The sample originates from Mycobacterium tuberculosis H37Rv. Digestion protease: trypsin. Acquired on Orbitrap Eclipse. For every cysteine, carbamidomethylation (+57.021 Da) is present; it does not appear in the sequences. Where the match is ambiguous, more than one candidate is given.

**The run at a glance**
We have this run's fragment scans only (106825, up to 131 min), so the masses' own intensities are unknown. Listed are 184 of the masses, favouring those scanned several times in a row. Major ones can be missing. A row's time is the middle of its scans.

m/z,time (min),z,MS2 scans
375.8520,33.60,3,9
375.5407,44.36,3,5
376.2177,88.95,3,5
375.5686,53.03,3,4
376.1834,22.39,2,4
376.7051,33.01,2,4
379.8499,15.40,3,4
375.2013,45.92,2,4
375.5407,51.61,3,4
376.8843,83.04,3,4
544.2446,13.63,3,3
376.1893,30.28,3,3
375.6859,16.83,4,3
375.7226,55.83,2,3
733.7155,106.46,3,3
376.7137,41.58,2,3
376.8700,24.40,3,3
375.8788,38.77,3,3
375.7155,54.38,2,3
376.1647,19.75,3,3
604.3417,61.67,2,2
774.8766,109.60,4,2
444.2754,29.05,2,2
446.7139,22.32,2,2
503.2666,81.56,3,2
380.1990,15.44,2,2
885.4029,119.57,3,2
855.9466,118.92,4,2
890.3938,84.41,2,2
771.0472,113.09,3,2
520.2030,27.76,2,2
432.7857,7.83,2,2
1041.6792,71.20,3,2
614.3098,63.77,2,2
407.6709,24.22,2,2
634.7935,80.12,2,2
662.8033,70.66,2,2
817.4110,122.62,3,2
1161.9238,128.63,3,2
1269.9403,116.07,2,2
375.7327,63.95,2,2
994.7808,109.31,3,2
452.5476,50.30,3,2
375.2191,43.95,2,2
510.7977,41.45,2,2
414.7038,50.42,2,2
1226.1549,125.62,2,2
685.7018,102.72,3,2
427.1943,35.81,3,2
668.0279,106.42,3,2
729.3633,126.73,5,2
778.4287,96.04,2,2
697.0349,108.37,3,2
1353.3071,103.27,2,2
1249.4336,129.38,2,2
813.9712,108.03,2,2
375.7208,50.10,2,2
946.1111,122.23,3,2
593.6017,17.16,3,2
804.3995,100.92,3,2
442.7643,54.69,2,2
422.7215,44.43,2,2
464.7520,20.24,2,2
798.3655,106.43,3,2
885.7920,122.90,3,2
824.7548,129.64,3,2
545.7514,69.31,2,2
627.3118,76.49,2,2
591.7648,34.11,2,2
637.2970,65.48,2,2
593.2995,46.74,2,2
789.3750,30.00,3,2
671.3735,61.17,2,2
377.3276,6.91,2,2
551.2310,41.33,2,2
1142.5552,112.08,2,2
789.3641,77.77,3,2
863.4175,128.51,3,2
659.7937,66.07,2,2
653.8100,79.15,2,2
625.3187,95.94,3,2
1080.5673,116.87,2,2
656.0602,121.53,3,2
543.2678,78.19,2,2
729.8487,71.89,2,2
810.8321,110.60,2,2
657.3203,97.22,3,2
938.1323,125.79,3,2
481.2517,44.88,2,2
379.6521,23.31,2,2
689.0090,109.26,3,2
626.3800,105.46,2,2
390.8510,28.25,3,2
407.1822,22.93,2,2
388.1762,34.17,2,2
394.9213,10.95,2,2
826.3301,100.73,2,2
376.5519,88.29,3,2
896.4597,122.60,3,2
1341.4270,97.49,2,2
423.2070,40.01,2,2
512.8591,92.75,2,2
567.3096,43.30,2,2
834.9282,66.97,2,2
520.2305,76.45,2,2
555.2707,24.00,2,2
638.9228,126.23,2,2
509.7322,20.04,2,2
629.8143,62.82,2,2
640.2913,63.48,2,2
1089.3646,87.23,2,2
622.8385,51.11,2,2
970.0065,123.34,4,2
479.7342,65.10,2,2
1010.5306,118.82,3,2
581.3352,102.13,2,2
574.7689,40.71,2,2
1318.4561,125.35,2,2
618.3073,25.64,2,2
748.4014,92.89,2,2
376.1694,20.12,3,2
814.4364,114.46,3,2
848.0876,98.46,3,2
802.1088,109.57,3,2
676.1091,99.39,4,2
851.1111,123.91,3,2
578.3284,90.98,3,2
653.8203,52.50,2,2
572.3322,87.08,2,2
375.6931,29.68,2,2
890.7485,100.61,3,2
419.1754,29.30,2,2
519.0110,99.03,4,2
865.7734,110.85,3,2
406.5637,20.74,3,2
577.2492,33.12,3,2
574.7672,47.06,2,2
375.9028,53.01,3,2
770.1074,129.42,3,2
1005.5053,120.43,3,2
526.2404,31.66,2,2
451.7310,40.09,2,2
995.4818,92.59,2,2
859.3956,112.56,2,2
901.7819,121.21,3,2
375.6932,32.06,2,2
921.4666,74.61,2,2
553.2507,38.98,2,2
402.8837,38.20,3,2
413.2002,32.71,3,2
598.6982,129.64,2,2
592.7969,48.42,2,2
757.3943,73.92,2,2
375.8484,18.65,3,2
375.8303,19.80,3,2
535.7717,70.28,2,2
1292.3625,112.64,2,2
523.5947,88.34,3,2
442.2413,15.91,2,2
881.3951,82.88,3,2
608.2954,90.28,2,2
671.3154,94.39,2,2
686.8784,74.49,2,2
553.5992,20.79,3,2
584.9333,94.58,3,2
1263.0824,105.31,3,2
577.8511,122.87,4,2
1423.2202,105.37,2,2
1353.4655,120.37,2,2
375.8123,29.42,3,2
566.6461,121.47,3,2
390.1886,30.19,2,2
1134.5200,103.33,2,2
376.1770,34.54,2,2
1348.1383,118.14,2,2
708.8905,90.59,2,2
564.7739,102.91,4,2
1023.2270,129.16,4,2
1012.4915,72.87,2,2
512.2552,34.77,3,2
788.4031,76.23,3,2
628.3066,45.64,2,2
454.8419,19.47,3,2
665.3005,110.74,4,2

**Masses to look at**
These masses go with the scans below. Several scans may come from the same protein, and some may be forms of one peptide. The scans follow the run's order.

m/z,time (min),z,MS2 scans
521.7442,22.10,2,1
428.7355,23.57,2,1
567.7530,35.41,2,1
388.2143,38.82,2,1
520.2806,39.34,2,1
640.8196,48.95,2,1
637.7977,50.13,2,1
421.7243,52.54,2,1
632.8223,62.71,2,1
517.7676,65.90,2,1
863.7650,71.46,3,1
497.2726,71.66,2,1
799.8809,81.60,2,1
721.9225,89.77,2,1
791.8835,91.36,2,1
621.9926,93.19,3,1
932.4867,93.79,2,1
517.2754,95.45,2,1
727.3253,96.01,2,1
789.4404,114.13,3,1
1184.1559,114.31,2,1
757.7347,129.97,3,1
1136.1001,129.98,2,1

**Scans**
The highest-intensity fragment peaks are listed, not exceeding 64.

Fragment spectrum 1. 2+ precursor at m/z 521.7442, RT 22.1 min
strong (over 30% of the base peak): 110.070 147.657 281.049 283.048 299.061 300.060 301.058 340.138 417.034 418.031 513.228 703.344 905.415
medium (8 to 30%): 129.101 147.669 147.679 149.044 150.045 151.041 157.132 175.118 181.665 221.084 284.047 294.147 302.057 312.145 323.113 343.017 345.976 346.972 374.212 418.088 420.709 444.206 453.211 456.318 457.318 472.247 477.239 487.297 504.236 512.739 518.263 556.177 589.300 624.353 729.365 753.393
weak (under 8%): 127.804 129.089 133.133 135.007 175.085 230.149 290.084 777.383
Possible sequences:
1) CEEHLAGAR | 90%
Peaks accounted for: 110.07 (imm(H)) | 175.12 (y1+) | 290.08 (b2+) | 374.21 (y4+) | 487.30 (y5+) | 512.74 (precursor-H2O++) | 513.23 (precursor-NH3++) | 556.18 (b4+) | 624.35 (y6+) | 753.39 (y7+)

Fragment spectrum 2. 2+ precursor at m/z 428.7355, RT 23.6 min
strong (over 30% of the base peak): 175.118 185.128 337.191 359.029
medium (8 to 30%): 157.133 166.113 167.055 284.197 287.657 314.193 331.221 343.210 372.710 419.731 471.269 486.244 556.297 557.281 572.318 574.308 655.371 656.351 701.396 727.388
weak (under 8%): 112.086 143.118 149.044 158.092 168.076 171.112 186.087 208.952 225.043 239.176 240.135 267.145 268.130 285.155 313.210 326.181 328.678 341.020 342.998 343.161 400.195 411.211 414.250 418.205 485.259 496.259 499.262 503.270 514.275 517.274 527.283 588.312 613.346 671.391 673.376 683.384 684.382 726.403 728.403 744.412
Possible sequences:
1) QGVTGAPAR | 99%
Peaks accounted for: 112.09 (imm(R-NH3)) | 158.09 (a2+) | 168.08 (b2-H2O+) | 175.12 (y1+) | 186.09 (b2+) | 267.15 (b3-H2O+) | 268.13 (b3-NH3+) | 285.16 (b3+) | 326.18 (y3-NH3+) | 343.21 (y3+) | 414.25 (y4+) | 419.73 (precursor-H2O++) | 471.27 (y5+) | 496.26 (b6-H2O+) | 572.32 (y6+) | 671.39 (y7+) | 728.40 (y8+)
Probable second peptide in the scan: LAVAGDRR/2 at m/z 429.25, with 185.13 (b2+) | 284.20 (b3+) | 331.22 (y2+) | 503.27 (y4+) | 527.28 (b6+) | 574.31 (y5+) | 673.38 (y6+) | 683.38 (b7+) | 744.41 (y7+)

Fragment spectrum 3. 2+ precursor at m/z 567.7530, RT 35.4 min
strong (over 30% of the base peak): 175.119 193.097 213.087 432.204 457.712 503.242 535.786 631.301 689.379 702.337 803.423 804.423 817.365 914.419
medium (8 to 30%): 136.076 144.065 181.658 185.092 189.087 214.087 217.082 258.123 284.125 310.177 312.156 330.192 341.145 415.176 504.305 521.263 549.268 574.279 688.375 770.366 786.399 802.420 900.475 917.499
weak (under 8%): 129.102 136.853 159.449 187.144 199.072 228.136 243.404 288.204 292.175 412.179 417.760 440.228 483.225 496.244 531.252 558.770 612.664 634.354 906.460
Possible sequences:
1) GYPDAGAAPCR | 99%
Peaks accounted for: 136.08 (imm(Y)) | 175.12 (y1+) | 185.09 (int. PD-CO) | 193.10 (a2+) | 213.09 (int. PD) | 284.13 (int. PDA) | 341.15 (int. PDAG) | 415.18 (y3-NH3+) | 432.20 (y3+) | 457.71 (y9++) | 483.23 (int. PDAGAA) | 503.24 (y4+) | 574.28 (y5+) | 631.30 (y6+) | 702.34 (y7+) | 817.37 (y8+) | 914.42 (y9+)

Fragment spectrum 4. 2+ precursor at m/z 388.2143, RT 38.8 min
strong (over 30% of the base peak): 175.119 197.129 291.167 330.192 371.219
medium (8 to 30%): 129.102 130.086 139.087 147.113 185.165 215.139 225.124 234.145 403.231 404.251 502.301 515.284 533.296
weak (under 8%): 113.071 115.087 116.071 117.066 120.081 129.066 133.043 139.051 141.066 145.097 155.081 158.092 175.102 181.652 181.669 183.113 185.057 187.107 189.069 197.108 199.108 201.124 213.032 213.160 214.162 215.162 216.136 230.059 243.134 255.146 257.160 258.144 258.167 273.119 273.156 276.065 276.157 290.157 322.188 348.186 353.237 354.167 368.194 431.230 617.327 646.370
Possible sequences:
1) ELELGSK | 99%
Peaks accounted for: 129.10 (y1-H2O+) | 130.09 (y1-NH3+) | 147.11 (y1+) | 215.14 (a2+) | 216.14 (y2-H2O+) | 225.12 (b2-H2O+) | 234.15 (y2+) | 243.13 (b2+) | 258.14 (y5-H2O++) | 273.16 (y3-H2O+) | 291.17 (y3+) | 354.17 (b3-H2O+) | 404.25 (y4+) | 515.28 (y5-H2O+) | 533.30 (y5+)

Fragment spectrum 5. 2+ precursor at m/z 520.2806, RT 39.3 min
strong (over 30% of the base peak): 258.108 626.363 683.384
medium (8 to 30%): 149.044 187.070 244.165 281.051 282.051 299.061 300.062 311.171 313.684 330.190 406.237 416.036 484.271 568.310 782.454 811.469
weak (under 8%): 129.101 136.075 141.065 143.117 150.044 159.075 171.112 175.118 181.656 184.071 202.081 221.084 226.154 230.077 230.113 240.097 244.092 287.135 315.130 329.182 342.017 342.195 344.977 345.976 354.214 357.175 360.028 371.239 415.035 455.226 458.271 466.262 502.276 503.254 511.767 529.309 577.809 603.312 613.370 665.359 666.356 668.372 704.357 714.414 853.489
Possible sequences:
1) ADAVGPASPVR | 99%
Peaks accounted for: 143.12 (int. AV-CO) | 159.08 (a2+) | 171.11 (int. AV) | 175.12 (y1+) | 187.07 (b2+) | 230.11 (a3+) | 240.10 (b3-H2O+) | 258.11 (b3+) | 313.68 (y6++) | 329.18 (a4+) | 342.20 (y7++) | 354.21 (y3-NH3+) | 357.18 (b4+) | 371.24 (y3+) | 458.27 (y4+) | 511.77 (precursor-NH3++) | 529.31 (y5+) | 626.36 (y6+) | 666.36 (y7-NH3+) | 683.38 (y7+) | 782.45 (y8+) | 853.49 (y9+)

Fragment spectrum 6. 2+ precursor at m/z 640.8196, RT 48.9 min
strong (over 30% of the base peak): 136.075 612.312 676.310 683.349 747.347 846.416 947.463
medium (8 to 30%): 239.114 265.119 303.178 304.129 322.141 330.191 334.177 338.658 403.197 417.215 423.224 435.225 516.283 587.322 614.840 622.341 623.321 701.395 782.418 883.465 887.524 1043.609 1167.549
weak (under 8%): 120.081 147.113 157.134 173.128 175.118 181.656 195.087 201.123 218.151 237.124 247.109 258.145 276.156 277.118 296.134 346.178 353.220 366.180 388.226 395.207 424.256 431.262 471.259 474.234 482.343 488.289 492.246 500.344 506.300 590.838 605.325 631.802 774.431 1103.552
Possible sequences:
1) LGYTVAPM[Oxidation]EQR | 99%
Peaks accounted for: 136.08 (imm(Y)) | 173.13 (int. TV-CO) | 175.12 (y1+) | 201.12 (int. TV) | 237.12 (int. YT-CO) | 247.11 (int. YT-H2O) | 265.12 (int. YT) | 303.18 (y2+) | 304.13 (int. GYT-H2O) | 322.14 (int. GYT) | 334.18 (b3+) | 338.66 (y5++) | 417.22 (b4-H2O+) | 435.23 (b4+) | 474.23 (y8++) | 516.28 (b5-H2O+) | 587.32 (b6-H2O+) | 605.33 (b6+) | 612.31 (y5-CH4SO+) | 676.31 (y5+) | 683.35 (y6-CH4SO+) | 747.35 (y6+) | 782.42 (y7-CH4SO+) | 846.42 (y7+) | 883.47 (y8-CH4SO+) | 947.46 (y8+) | 1103.55 (y10-CH4SO+) | 1167.55 (y10+)
Probable second peptide in the scan: THGVILTEAAAAK/2 at m/z 641.36, with 147.11 (y1+) | 218.15 (y2+) | 239.11 (b2+) | 296.13 (b3+) | 395.21 (b4+) | 431.26 (y5+) | 887.52 (y9+) | 1043.61 (y11+)

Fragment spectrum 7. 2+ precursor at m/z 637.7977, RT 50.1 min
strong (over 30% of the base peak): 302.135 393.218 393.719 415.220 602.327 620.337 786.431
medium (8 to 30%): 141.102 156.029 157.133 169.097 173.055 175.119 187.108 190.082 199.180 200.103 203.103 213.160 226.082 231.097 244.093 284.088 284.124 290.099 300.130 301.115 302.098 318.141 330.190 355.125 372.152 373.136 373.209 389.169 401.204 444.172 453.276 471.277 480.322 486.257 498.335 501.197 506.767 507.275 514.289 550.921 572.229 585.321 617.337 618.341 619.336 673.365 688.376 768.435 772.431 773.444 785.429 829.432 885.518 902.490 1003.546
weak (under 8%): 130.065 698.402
Possible sequences:
1) VSDVLAGDEAQNG | 99%
Peaks accounted for: 169.10 (b2-H2O+) | 173.06 (y2-NH3+) | 187.11 (b2+) | 190.08 (y2+) | 284.12 (b3-H2O+) | 300.13 (y3-H2O+) | 301.12 (y3-NH3+) | 302.14 (b3+) | 318.14 (y3+) | 372.15 (y4-NH3+) | 373.21 (a4+) | 401.20 (b4+) | 501.20 (y5-NH3+) | 514.29 (b5+) | 585.32 (b6+)

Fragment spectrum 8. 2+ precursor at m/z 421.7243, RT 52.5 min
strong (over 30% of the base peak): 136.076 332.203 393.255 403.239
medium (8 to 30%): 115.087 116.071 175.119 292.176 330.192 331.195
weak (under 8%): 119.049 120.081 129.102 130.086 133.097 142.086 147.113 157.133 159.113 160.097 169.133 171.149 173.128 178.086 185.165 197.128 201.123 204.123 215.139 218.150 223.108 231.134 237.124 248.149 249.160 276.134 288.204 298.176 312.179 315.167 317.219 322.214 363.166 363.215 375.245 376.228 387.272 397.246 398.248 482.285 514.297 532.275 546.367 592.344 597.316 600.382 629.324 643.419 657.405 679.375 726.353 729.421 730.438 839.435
Possible sequences:
1) YSFQVAK | 90%
Peaks accounted for: 120.08 (imm(F)) | 129.10 (y1-H2O+) | 130.09 (y1-NH3+) | 136.08 (imm(Y)) | 147.11 (y1+) | 201.12 (y2-NH3+) | 218.15 (y2+) | 223.11 (a2+) | 317.22 (y3+) | 592.34 (y5+) | 679.38 (y6+)

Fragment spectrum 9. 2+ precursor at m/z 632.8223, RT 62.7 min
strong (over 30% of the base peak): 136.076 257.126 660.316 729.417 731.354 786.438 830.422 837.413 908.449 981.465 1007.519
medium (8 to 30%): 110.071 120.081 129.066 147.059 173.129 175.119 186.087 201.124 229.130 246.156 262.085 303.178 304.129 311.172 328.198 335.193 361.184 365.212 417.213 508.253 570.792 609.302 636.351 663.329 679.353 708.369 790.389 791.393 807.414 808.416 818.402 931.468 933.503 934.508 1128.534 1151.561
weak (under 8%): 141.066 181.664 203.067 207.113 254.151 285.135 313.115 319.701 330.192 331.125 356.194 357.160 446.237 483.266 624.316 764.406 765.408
Compared with scan 6, this peptide measures about 15.99 Da lighter. Shared peaks include that scan's y1+ and y2+. Shifted by that mass: scan 6's y5+ to 660.32, y6+ to 731.35, y7+ to 830.42, y8+ to 931.47, y10+ to 1151.56.
Possible sequences:
1) LGYTVAPMEQR | 99%
Peaks accounted for: 136.08 (imm(Y)) | 175.12 (y1+) | 303.18 (y2+) | 417.21 (b4-H2O+) | 624.32 (precursor-NH3++) | 660.32 (y5+) | 731.35 (y6+) | 830.42 (y7+) | 931.47 (y8+) | 1151.56 (y10+)
Probable second peptide in the scan: AGGAVAEVYAEAR/2 at m/z 632.32, with 129.07 (b2+) | 186.09 (b3+) | 246.16 (y2+) | 257.13 (b4+) | 356.19 (b5+) | 446.24 (y4+) | 609.30 (y5+) | 708.37 (y6+) | 818.40 (b9+) | 837.41 (y7+) | 908.45 (y8+) | 1007.52 (y9+)

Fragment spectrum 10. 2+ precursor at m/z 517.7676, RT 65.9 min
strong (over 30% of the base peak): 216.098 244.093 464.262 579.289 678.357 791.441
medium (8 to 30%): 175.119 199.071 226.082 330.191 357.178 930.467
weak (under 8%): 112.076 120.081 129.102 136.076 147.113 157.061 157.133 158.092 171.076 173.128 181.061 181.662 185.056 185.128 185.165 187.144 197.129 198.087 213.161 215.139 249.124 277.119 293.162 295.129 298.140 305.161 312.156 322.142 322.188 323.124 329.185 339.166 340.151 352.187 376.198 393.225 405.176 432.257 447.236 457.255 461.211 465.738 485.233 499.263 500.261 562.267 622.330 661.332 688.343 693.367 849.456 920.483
Possible sequences:
1) NEIVDAAFR | 99%
Peaks accounted for: 120.08 (imm(F)) | 158.09 (y1-NH3+) | 175.12 (y1+) | 185.17 (int. IV-CO) | 213.16 (int. IV) | 216.10 (a2+) | 226.08 (b2-H2O+) | 244.09 (b2+) | 305.16 (y2-NH3+) | 322.19 (y2+) | 329.19 (a3+) | 339.17 (b3-H2O+) | 340.15 (b3-NH3+) | 357.18 (b3+) | 376.20 (y3-NH3+) | 393.23 (y3+) | 405.18 (int. DAAF) | 447.24 (y4-NH3+) | 464.26 (y4+) | 562.27 (y5-NH3+) | 579.29 (y5+) | 661.33 (y6-NH3+) | 678.36 (y6+) | 791.44 (y7+) | 920.48 (y8+)

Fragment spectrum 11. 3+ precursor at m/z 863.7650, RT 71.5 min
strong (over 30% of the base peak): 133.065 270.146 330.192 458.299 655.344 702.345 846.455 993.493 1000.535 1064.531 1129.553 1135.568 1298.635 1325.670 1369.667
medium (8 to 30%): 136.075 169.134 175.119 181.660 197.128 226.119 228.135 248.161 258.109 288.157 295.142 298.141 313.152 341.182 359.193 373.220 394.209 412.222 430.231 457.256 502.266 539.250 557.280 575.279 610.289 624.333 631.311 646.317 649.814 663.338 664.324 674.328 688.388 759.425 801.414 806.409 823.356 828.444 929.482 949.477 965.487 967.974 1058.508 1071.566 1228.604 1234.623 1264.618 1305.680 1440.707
Possible sequences:
1) VQVGEAAPQSPAEPVAEQVAEEPTR | 99%
Peaks accounted for: 175.12 (y1+) | 228.14 (b2+) | 258.11 (int. GEA) | 295.14 (int. PQS-H2O) | 298.14 (int. PAE) | 313.15 (int. PQS) | 373.22 (y3+) | 502.27 (y4+) | 624.33 (int. PVAEQV) | 631.31 (y5+) | 655.34 (b7+) | 663.34 (y12++) | 702.35 (y6+) | 801.41 (y7+) | 929.48 (y8+) | 949.48 (b10-H2O+) | 967.97 (y18++) | 1058.51 (y9+) | 1064.53 (b11+) | 1129.55 (y10+) | 1135.57 (b12+) | 1228.60 (y11+) | 1264.62 (b13+) | 1325.67 (y12+)

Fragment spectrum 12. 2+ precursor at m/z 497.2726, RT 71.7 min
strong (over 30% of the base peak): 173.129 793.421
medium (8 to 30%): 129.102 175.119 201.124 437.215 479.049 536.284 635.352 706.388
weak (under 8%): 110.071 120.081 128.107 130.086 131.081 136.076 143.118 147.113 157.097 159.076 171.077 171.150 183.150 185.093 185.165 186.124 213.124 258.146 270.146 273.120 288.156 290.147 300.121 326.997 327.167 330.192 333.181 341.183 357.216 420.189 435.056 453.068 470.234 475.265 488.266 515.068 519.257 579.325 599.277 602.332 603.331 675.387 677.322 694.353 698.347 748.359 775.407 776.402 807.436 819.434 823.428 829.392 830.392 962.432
Possible sequences:
1) SISAVVFDR | 99%
Peaks accounted for: 120.08 (imm(F)) | 131.08 (int. SA-CO) | 159.08 (int. SA) | 173.13 (a2+) | 175.12 (y1+) | 201.12 (b2+) | 258.15 (int. SAV) | 270.15 (b3-H2O+) | 273.12 (y2-NH3+) | 288.16 (b3+) | 290.15 (y2+) | 341.18 (b4-H2O+) | 357.22 (int. SAVV) | 420.19 (y3-NH3+) | 437.22 (y3+) | 488.27 (precursor-H2O++) | 519.26 (y4-NH3+) | 536.28 (y4+) | 635.35 (y5+) | 706.39 (y6+) | 775.41 (y7-H2O+) | 776.40 (y7-NH3+) | 793.42 (y7+)
Probable second peptide in the scan: LPSTEMMVEHGEK/3 at m/z 496.57, with 147.11 (y1+) | 470.23 (y4+) | 599.28 (y5+) | 698.35 (y6+) | 829.39 (y7+)

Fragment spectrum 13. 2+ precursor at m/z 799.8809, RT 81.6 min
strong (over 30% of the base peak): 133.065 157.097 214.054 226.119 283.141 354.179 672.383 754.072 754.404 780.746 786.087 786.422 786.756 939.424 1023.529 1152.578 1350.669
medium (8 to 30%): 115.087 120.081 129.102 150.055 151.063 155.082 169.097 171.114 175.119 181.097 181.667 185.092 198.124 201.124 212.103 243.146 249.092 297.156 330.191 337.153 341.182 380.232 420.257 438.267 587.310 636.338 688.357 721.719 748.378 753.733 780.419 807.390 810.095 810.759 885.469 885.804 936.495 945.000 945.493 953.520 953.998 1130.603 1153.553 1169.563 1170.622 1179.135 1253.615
Possible sequences:
1) TM[Oxidation]PTESYTPWITR | 99%
Peaks accounted for: 175.12 (y1+) | 185.09 (b2-CH4SO+) | 249.09 (b2+) | 672.38 (y5+) | 936.50 (y7+) | 1023.53 (y8+) | 1152.58 (y9+) | 1253.62 (y10+) | 1350.67 (y11+)

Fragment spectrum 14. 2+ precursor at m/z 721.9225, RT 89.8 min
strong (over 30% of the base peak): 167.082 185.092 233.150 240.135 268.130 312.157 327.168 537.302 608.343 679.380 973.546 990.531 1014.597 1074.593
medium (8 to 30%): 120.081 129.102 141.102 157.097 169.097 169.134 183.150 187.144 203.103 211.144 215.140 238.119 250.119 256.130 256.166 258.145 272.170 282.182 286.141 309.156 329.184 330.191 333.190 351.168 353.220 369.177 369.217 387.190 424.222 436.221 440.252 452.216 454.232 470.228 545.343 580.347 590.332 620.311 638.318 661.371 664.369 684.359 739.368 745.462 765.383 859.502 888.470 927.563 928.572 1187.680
Possible sequences:
1) VGVLTNNSLLVSAR | 99%
Peaks accounted for: 129.10 (a2+) | 157.10 (b2+) | 256.17 (b3+) | 333.19 (y3+) | 545.34 (y5+) | 745.46 (y7+) | 859.50 (y8+) | 973.55 (y9+) | 1074.59 (y10+) | 1187.68 (y11+)

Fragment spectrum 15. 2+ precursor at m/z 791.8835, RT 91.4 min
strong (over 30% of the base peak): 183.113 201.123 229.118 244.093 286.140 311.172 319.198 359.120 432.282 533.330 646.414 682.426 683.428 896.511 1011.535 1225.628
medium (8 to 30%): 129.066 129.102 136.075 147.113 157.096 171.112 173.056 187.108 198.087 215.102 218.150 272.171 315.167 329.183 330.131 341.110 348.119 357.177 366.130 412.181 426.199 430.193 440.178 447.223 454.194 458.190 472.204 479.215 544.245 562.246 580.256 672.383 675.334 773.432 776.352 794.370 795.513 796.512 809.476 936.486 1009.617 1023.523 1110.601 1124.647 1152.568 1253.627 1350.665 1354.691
Compared with scan 13, this peptide measures about 15.99 Da lighter. Recurring here: that scan's y5+, y7+, y8+, y9+, y10+ and y11+.
Possible sequences:
1) TMPTESYTPWITR | 90%
Peaks accounted for: 136.08 (imm(Y)) | 672.38 (y5+) | 773.43 (y6+) | 936.49 (y7+) | 1023.52 (y8+) | 1152.57 (y9+) | 1253.63 (y10+) | 1350.67 (y11+)
Probable second peptide in the scan: LDGADVDSYLTITAK/2 at m/z 791.41, with 147.11 (y1+) | 218.15 (y2+) | 229.12 (b2+) | 286.14 (b3+) | 319.20 (y3+) | 357.18 (b4+) | 432.28 (y4+) | 472.20 (b5+) | 533.33 (y5+) | 646.41 (y6+) | 809.48 (y7+) | 896.51 (y8+) | 1011.54 (y9+) | 1110.60 (y10+) | 1225.63 (y11+)

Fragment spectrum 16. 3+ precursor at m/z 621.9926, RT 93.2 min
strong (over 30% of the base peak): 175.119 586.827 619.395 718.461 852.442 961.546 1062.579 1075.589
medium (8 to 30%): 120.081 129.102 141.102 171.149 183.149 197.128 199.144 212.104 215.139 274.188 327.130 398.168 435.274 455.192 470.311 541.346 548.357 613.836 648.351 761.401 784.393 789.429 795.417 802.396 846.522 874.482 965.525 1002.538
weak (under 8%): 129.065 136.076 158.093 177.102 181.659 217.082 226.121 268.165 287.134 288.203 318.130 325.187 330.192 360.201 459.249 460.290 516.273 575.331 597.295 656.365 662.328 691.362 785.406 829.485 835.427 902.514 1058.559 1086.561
Possible sequences:
1) VVSETTGQPIGFGMSVVR | 99%
Peaks accounted for: 120.08 (imm(F)) | 158.09 (y1-NH3+) | 171.15 (a2+) | 175.12 (y1+) | 199.14 (b2+) | 217.08 (int. SE) | 226.12 (int. QP) | 268.17 (b3-H2O+) | 274.19 (y2+) | 287.13 (int. TGQ) | 318.13 (int. SET) | 460.29 (y4+) | 516.27 (b5+) | 648.35 (y6+) | 784.39 (b8-H2O+) | 795.42 (y7+) | 802.40 (b8+) | 852.44 (y8+) | 965.53 (y9+) | 1062.58 (y10+)
Probable second peptide in the scan: APNDQVALFLR/2 at m/z 622.34, with 288.20 (y2+) | 398.17 (b4+) | 435.27 (y3+) | 548.36 (y4+) | 619.40 (y5+) | 718.46 (y6+) | 846.52 (y7+) | 961.55 (y8+) | 1075.59 (y9+)

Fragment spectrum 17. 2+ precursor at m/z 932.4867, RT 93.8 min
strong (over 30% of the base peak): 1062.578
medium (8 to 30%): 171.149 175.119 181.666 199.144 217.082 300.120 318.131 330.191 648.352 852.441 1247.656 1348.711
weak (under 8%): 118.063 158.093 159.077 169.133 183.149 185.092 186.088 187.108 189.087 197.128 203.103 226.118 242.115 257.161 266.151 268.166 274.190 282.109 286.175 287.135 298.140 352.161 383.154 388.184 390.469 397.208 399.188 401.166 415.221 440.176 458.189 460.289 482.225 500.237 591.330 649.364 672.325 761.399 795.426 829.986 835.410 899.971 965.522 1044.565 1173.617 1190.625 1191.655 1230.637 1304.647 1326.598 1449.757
The same neutral mass as scan 16, at another charge. Shared peaks include scan 16's y1+, y2+, y4+, y6+, y7+, y8+, y9+ and y10+.
Possible sequences:
1) VVSETTGQPIGFGMSVVR | 99%
Peaks accounted for: 158.09 (y1-NH3+) | 159.08 (int. TG) | 171.15 (a2+) | 175.12 (y1+) | 185.09 (int. TT-H2O) | 186.09 (int. GQ) | 187.11 (int. VS) | 189.09 (int. SE-CO) | 199.14 (b2+) | 203.10 (int. TT) | 217.08 (int. SE) | 226.12 (int. QP) | 257.16 (y2-NH3+) | 268.17 (b3-H2O+) | 274.19 (y2+) | 286.18 (b3+) | 287.14 (int. TGQ) | 300.12 (int. SET-H2O) | 318.13 (int. SET) | 388.18 (int. TTGQ) | 397.21 (b4-H2O+) | 415.22 (b4+) | 460.29 (y4+) | 591.33 (y5+) | 648.35 (y6+) | 795.43 (y7+) | 835.41 (y8-NH3+) | 852.44 (y8+) | 965.52 (y9+) | 1044.57 (y10-H2O+) | 1062.58 (y10+) | 1173.62 (y11-NH3+) | 1190.63 (y11+) | 1230.64 (y12-NH3+) | 1247.66 (y12+) | 1348.71 (y13+) | 1449.76 (y14+)

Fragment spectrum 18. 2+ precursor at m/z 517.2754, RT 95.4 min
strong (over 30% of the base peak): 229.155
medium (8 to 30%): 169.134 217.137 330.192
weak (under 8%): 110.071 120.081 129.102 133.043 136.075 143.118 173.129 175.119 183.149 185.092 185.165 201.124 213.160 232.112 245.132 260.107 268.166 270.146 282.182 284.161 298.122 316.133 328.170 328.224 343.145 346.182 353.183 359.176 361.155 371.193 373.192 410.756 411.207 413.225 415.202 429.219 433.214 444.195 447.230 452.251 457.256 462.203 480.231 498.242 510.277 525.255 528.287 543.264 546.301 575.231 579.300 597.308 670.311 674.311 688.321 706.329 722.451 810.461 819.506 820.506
Possible sequences:
1) IMTTVCVPI | 99%
Peaks accounted for: 133.04 (imm(C(cam))) | 173.13 (int. TV-CO) | 201.12 (int. TV) | 217.14 (a2+) | 229.16 (y2+) | 232.11 (int. VC-CO) | 245.13 (b2+) | 260.11 (int. VC) | 328.17 (b3-H2O+) | 328.22 (y3+) | 343.15 (int. TVC-H2O) | 346.18 (b3+) | 359.18 (int. VCV) | 361.16 (int. TVC) | 429.22 (b4-H2O+) | 433.21 (int. MTTV) | 447.23 (b4+) | 462.20 (int. TTVC) | 528.29 (b5-H2O+) | 546.30 (b5+) | 688.32 (b6-H2O+) | 706.33 (b6+)

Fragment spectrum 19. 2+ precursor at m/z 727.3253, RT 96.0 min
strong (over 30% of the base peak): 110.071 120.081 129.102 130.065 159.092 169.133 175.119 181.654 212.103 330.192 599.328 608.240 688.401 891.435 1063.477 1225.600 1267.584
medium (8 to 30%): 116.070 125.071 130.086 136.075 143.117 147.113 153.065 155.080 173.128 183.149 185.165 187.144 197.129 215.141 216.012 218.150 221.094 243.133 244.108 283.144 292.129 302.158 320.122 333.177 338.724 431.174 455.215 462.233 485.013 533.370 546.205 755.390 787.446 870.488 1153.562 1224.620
Possible sequences:
1) WGFGDLAVCDGEK | 99%
Peaks accounted for: 120.08 (imm(F)) | 129.10 (y1-H2O+) | 130.09 (y1-NH3+) | 147.11 (y1+) | 159.09 (imm(W)) | 244.11 (b2+) | 333.18 (y3+) | 431.17 (y4-NH3+) | 608.24 (y5+) | 891.44 (y8+) | 1063.48 (y10+) | 1267.58 (y12+)

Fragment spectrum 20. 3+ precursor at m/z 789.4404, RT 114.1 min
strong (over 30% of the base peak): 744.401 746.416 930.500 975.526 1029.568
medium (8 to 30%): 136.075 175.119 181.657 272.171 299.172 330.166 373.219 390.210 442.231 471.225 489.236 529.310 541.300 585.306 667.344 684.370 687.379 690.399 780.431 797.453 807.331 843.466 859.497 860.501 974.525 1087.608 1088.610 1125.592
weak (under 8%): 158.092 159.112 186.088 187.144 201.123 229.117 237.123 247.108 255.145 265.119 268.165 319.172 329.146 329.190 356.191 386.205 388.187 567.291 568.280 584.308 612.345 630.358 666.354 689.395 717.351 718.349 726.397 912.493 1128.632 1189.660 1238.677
Possible sequences:
1) NALNTAVIGGVDLVVSVGGTGVTPR | 99%
Peaks accounted for: 158.09 (a2+) | 175.12 (y1+) | 186.09 (b2+) | 201.12 (int. VT) | 229.12 (int. DL) | 255.15 (y2-NH3+) | 272.17 (y2+) | 299.17 (b3+) | 329.15 (int. GGVD) | 356.19 (y3-NH3+) | 373.22 (y3+) | 386.21 (int. NTAV) | 529.31 (y5+) | 567.29 (b6-H2O+) | 612.35 (y6-H2O+) | 630.36 (y6+) | 666.35 (b7-H2O+) | 667.34 (b7-NH3+) | 684.37 (b7+) | 687.38 (y7+) | 726.40 (y8-H2O+) | 744.40 (y8+) | 780.43 (b8-NH3+) | 797.45 (b8+) | 843.47 (y9+) | 912.49 (y10-H2O+) | 930.50 (y10+) | 1029.57 (y11+) | 1125.59 (b12+) | 1128.63 (y12+) | 1238.68 (b13+)

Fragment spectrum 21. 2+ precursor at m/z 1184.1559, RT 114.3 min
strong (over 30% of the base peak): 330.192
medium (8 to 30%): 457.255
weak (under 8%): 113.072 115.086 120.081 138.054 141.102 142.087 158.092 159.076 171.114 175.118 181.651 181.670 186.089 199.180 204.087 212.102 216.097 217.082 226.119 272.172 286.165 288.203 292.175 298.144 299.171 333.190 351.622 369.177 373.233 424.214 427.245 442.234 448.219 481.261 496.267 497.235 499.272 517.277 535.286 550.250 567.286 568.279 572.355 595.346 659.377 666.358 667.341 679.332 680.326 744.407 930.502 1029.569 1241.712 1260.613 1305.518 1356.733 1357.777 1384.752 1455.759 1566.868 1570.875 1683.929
Possible sequences:
1) NALNTAVIGGVDLVVSVGGTGVTPR with an M+1 precursor | 90%
Peaks accounted for: 158.09 (a2+) | 175.12 (y1+) | 186.09 (b2+) | 272.17 (y2+) | 299.17 (b3+) | 497.24 (b5-NH3+) | 567.29 (b6-H2O+) | 568.28 (b6-NH3+) | 666.36 (b7-H2O+) | 667.34 (b7-NH3+) | 744.41 (y8+) | 930.50 (y10+) | 1029.57 (y11+) | 1241.71 (y13+) | 1356.73 (y14+)

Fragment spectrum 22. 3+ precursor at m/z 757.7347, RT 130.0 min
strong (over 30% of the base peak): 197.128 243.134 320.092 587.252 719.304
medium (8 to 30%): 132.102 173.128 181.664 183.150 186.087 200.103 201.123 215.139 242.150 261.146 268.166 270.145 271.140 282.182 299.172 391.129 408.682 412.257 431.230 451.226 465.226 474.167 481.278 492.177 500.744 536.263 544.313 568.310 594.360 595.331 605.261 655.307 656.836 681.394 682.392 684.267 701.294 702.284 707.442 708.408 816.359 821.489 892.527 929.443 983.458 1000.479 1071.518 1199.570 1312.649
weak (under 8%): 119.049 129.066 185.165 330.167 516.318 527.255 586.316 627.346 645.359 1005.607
Possible sequences:
1) DGM[Oxidation]ATLNPLAAQIIGQLSSLEI | 99%
Peaks accounted for: 132.10 (y1+) | 173.13 (int. LS-CO) | 186.09 (int. GQ) | 197.13 (int. TL-H2O) | 200.10 (int. AQ) | 201.12 (int. LS) | 215.14 (int. TL) | 242.15 (int. QI) | 243.13 (y2-H2O+) | 261.15 (y2+) | 271.14 (int. AAQ) | 282.18 (int. PLA) | 299.17 (int. IGQ) | 320.09 (b3+) | 330.17 (int. SLE) | 391.13 (b4+) | 412.26 (int. QIIG) | 474.17 (b5-H2O+) | 481.28 (int. PLAAQ) | 492.18 (b5+) | 587.25 (b6-H2O+) | 594.36 (int. PLAAQI) | 605.26 (b6+) | 655.31 (b7-CH4SO+) | 701.29 (b7-H2O+) | 702.28 (b7-NH3+) | 719.30 (b7+) | 816.36 (b8+) | 929.44 (b9+) | 983.46 (b10-NH3+) | 1000.48 (b10+) | 1071.52 (b11+) | 1199.57 (b12+) | 1312.65 (b13+)

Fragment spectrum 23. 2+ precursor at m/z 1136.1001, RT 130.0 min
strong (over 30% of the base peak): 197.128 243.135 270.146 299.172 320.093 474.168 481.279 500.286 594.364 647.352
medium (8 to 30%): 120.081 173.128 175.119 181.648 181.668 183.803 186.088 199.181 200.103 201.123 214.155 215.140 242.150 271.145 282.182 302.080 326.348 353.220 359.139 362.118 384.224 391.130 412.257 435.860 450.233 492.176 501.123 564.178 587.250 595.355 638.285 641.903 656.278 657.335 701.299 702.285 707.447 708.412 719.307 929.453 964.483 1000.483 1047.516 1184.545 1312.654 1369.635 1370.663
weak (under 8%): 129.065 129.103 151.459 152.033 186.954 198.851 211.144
Same neutral mass as scan 22, at another charge and at about the same time. Shared peaks include scan 22's b3+, b4+, b5+, b7+, b9+, b10+ and b13+.
Possible sequences:
1) DGM[Oxidation]ATLNPLAAQIIGQLSSLEI | 90%
Peaks accounted for: 243.14 (y2-H2O+) | 282.18 (int. PLA) | 299.17 (int. IGQ) | 302.08 (b3-H2O+) | 320.09 (b3+) | 353.22 (int. PLAA) | 384.22 (int. LAAQ) | 391.13 (b4+) | 412.26 (int. QIIG) | 474.17 (b5-H2O+) | 481.28 (int. PLAAQ) | 492.18 (b5+) | 587.25 (b6-H2O+) | 594.36 (int. PLAAQI) | 701.30 (b7-H2O+) | 702.29 (b7-NH3+) | 719.31 (b7+) | 929.45 (b9+) | 1000.48 (b10+) | 1312.65 (b13+)

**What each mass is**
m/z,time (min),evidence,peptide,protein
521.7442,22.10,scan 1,CEEHLAGAR,xseB
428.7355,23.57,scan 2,QGVTGAPAR,Rv0497
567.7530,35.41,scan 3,GYPDAGAAPCR,murB
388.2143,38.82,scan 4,ELELGSK,Rv3376
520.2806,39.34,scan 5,ADAVGPASPVR,lpqF
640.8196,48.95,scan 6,LGYTVAPM[Oxidation]EQR,moaB2
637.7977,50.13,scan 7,VSDVLAGDEAQNG,xseB
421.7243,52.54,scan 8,YSFQVAK,lpqF
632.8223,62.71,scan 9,LGYTVAPMEQR,moaB2
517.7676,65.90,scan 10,NEIVDAAFR,Probable transcriptional regulatory protein (Probably AsnC-family) (I6XG13)
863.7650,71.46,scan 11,VQVGEAAPQSPAEPVAEQVAEEPTR,Rv0497
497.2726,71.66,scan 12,SISAVVFDR,Rv3376
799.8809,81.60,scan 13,TM[Oxidation]PTESYTPWITR,pra
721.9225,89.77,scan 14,VGVLTNNSLLVSAR,Rv3376
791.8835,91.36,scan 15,TMPTESYTPWITR,pra
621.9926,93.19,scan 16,VVSETTGQPIGFGMSVVR,pra
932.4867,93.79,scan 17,VVSETTGQPIGFGMSVVR,pra
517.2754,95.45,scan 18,IMTTVCVPI,pra
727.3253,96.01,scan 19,WGFGDLAVCDGEK,Secreted protein (I6X8E6)
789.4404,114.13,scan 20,NALNTAVIGGVDLVVSVGGTGVTPR,moaB2
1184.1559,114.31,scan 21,NALNTAVIGGVDLVVSVGGTGVTPR with an M+1 precursor,moaB2
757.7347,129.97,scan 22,DGM[Oxidation]ATLNPLAAQIIGQLSSLEI,moaB2
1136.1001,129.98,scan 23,DGM[Oxidation]ATLNPLAAQIIGQLSSLEI,moaB2

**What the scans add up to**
- Scans 1 and 7: 2 peptides of Exodeoxyribonuclease 7 small subunit (xseB, P9WF29). These scans cover residues 62-70 and 73-85 of its 85 residues.
- Scans 2 and 11: 2 peptides of Uncharacterized protein Rv0497 (Rv0497, P9WKU3). These scans cover residues 25-33 and 80-104 of its 310 residues.
- Scans 4, 12 and 14: 3 peptides of Phosphatase Rv3376 (Rv3376, P9WMS5). These scans cover residues 2-10, 70-76 and 110-123 of its 217 residues.
- Scans 5 and 8: 2 peptides of Probable conserved lipoprotein LpqF (lpqF, O06155). These scans cover residues 167-173 and 364-374 of its 452 residues.
- Scans 6, 9, 20, 21, 22 and 23: 3 peptides of MoaB/Mog domain-containing protein (moaB2, O53897). These scans cover residues 10-20, 75-99 and 160-181 of its 181 residues.
- Scans 13, 15, 16, 17 and 18: 3 peptides of Proline-rich antigen homolog (pra, P9WIM7). These scans cover residues 82-94, 184-201 and 232-240 of its 240 residues.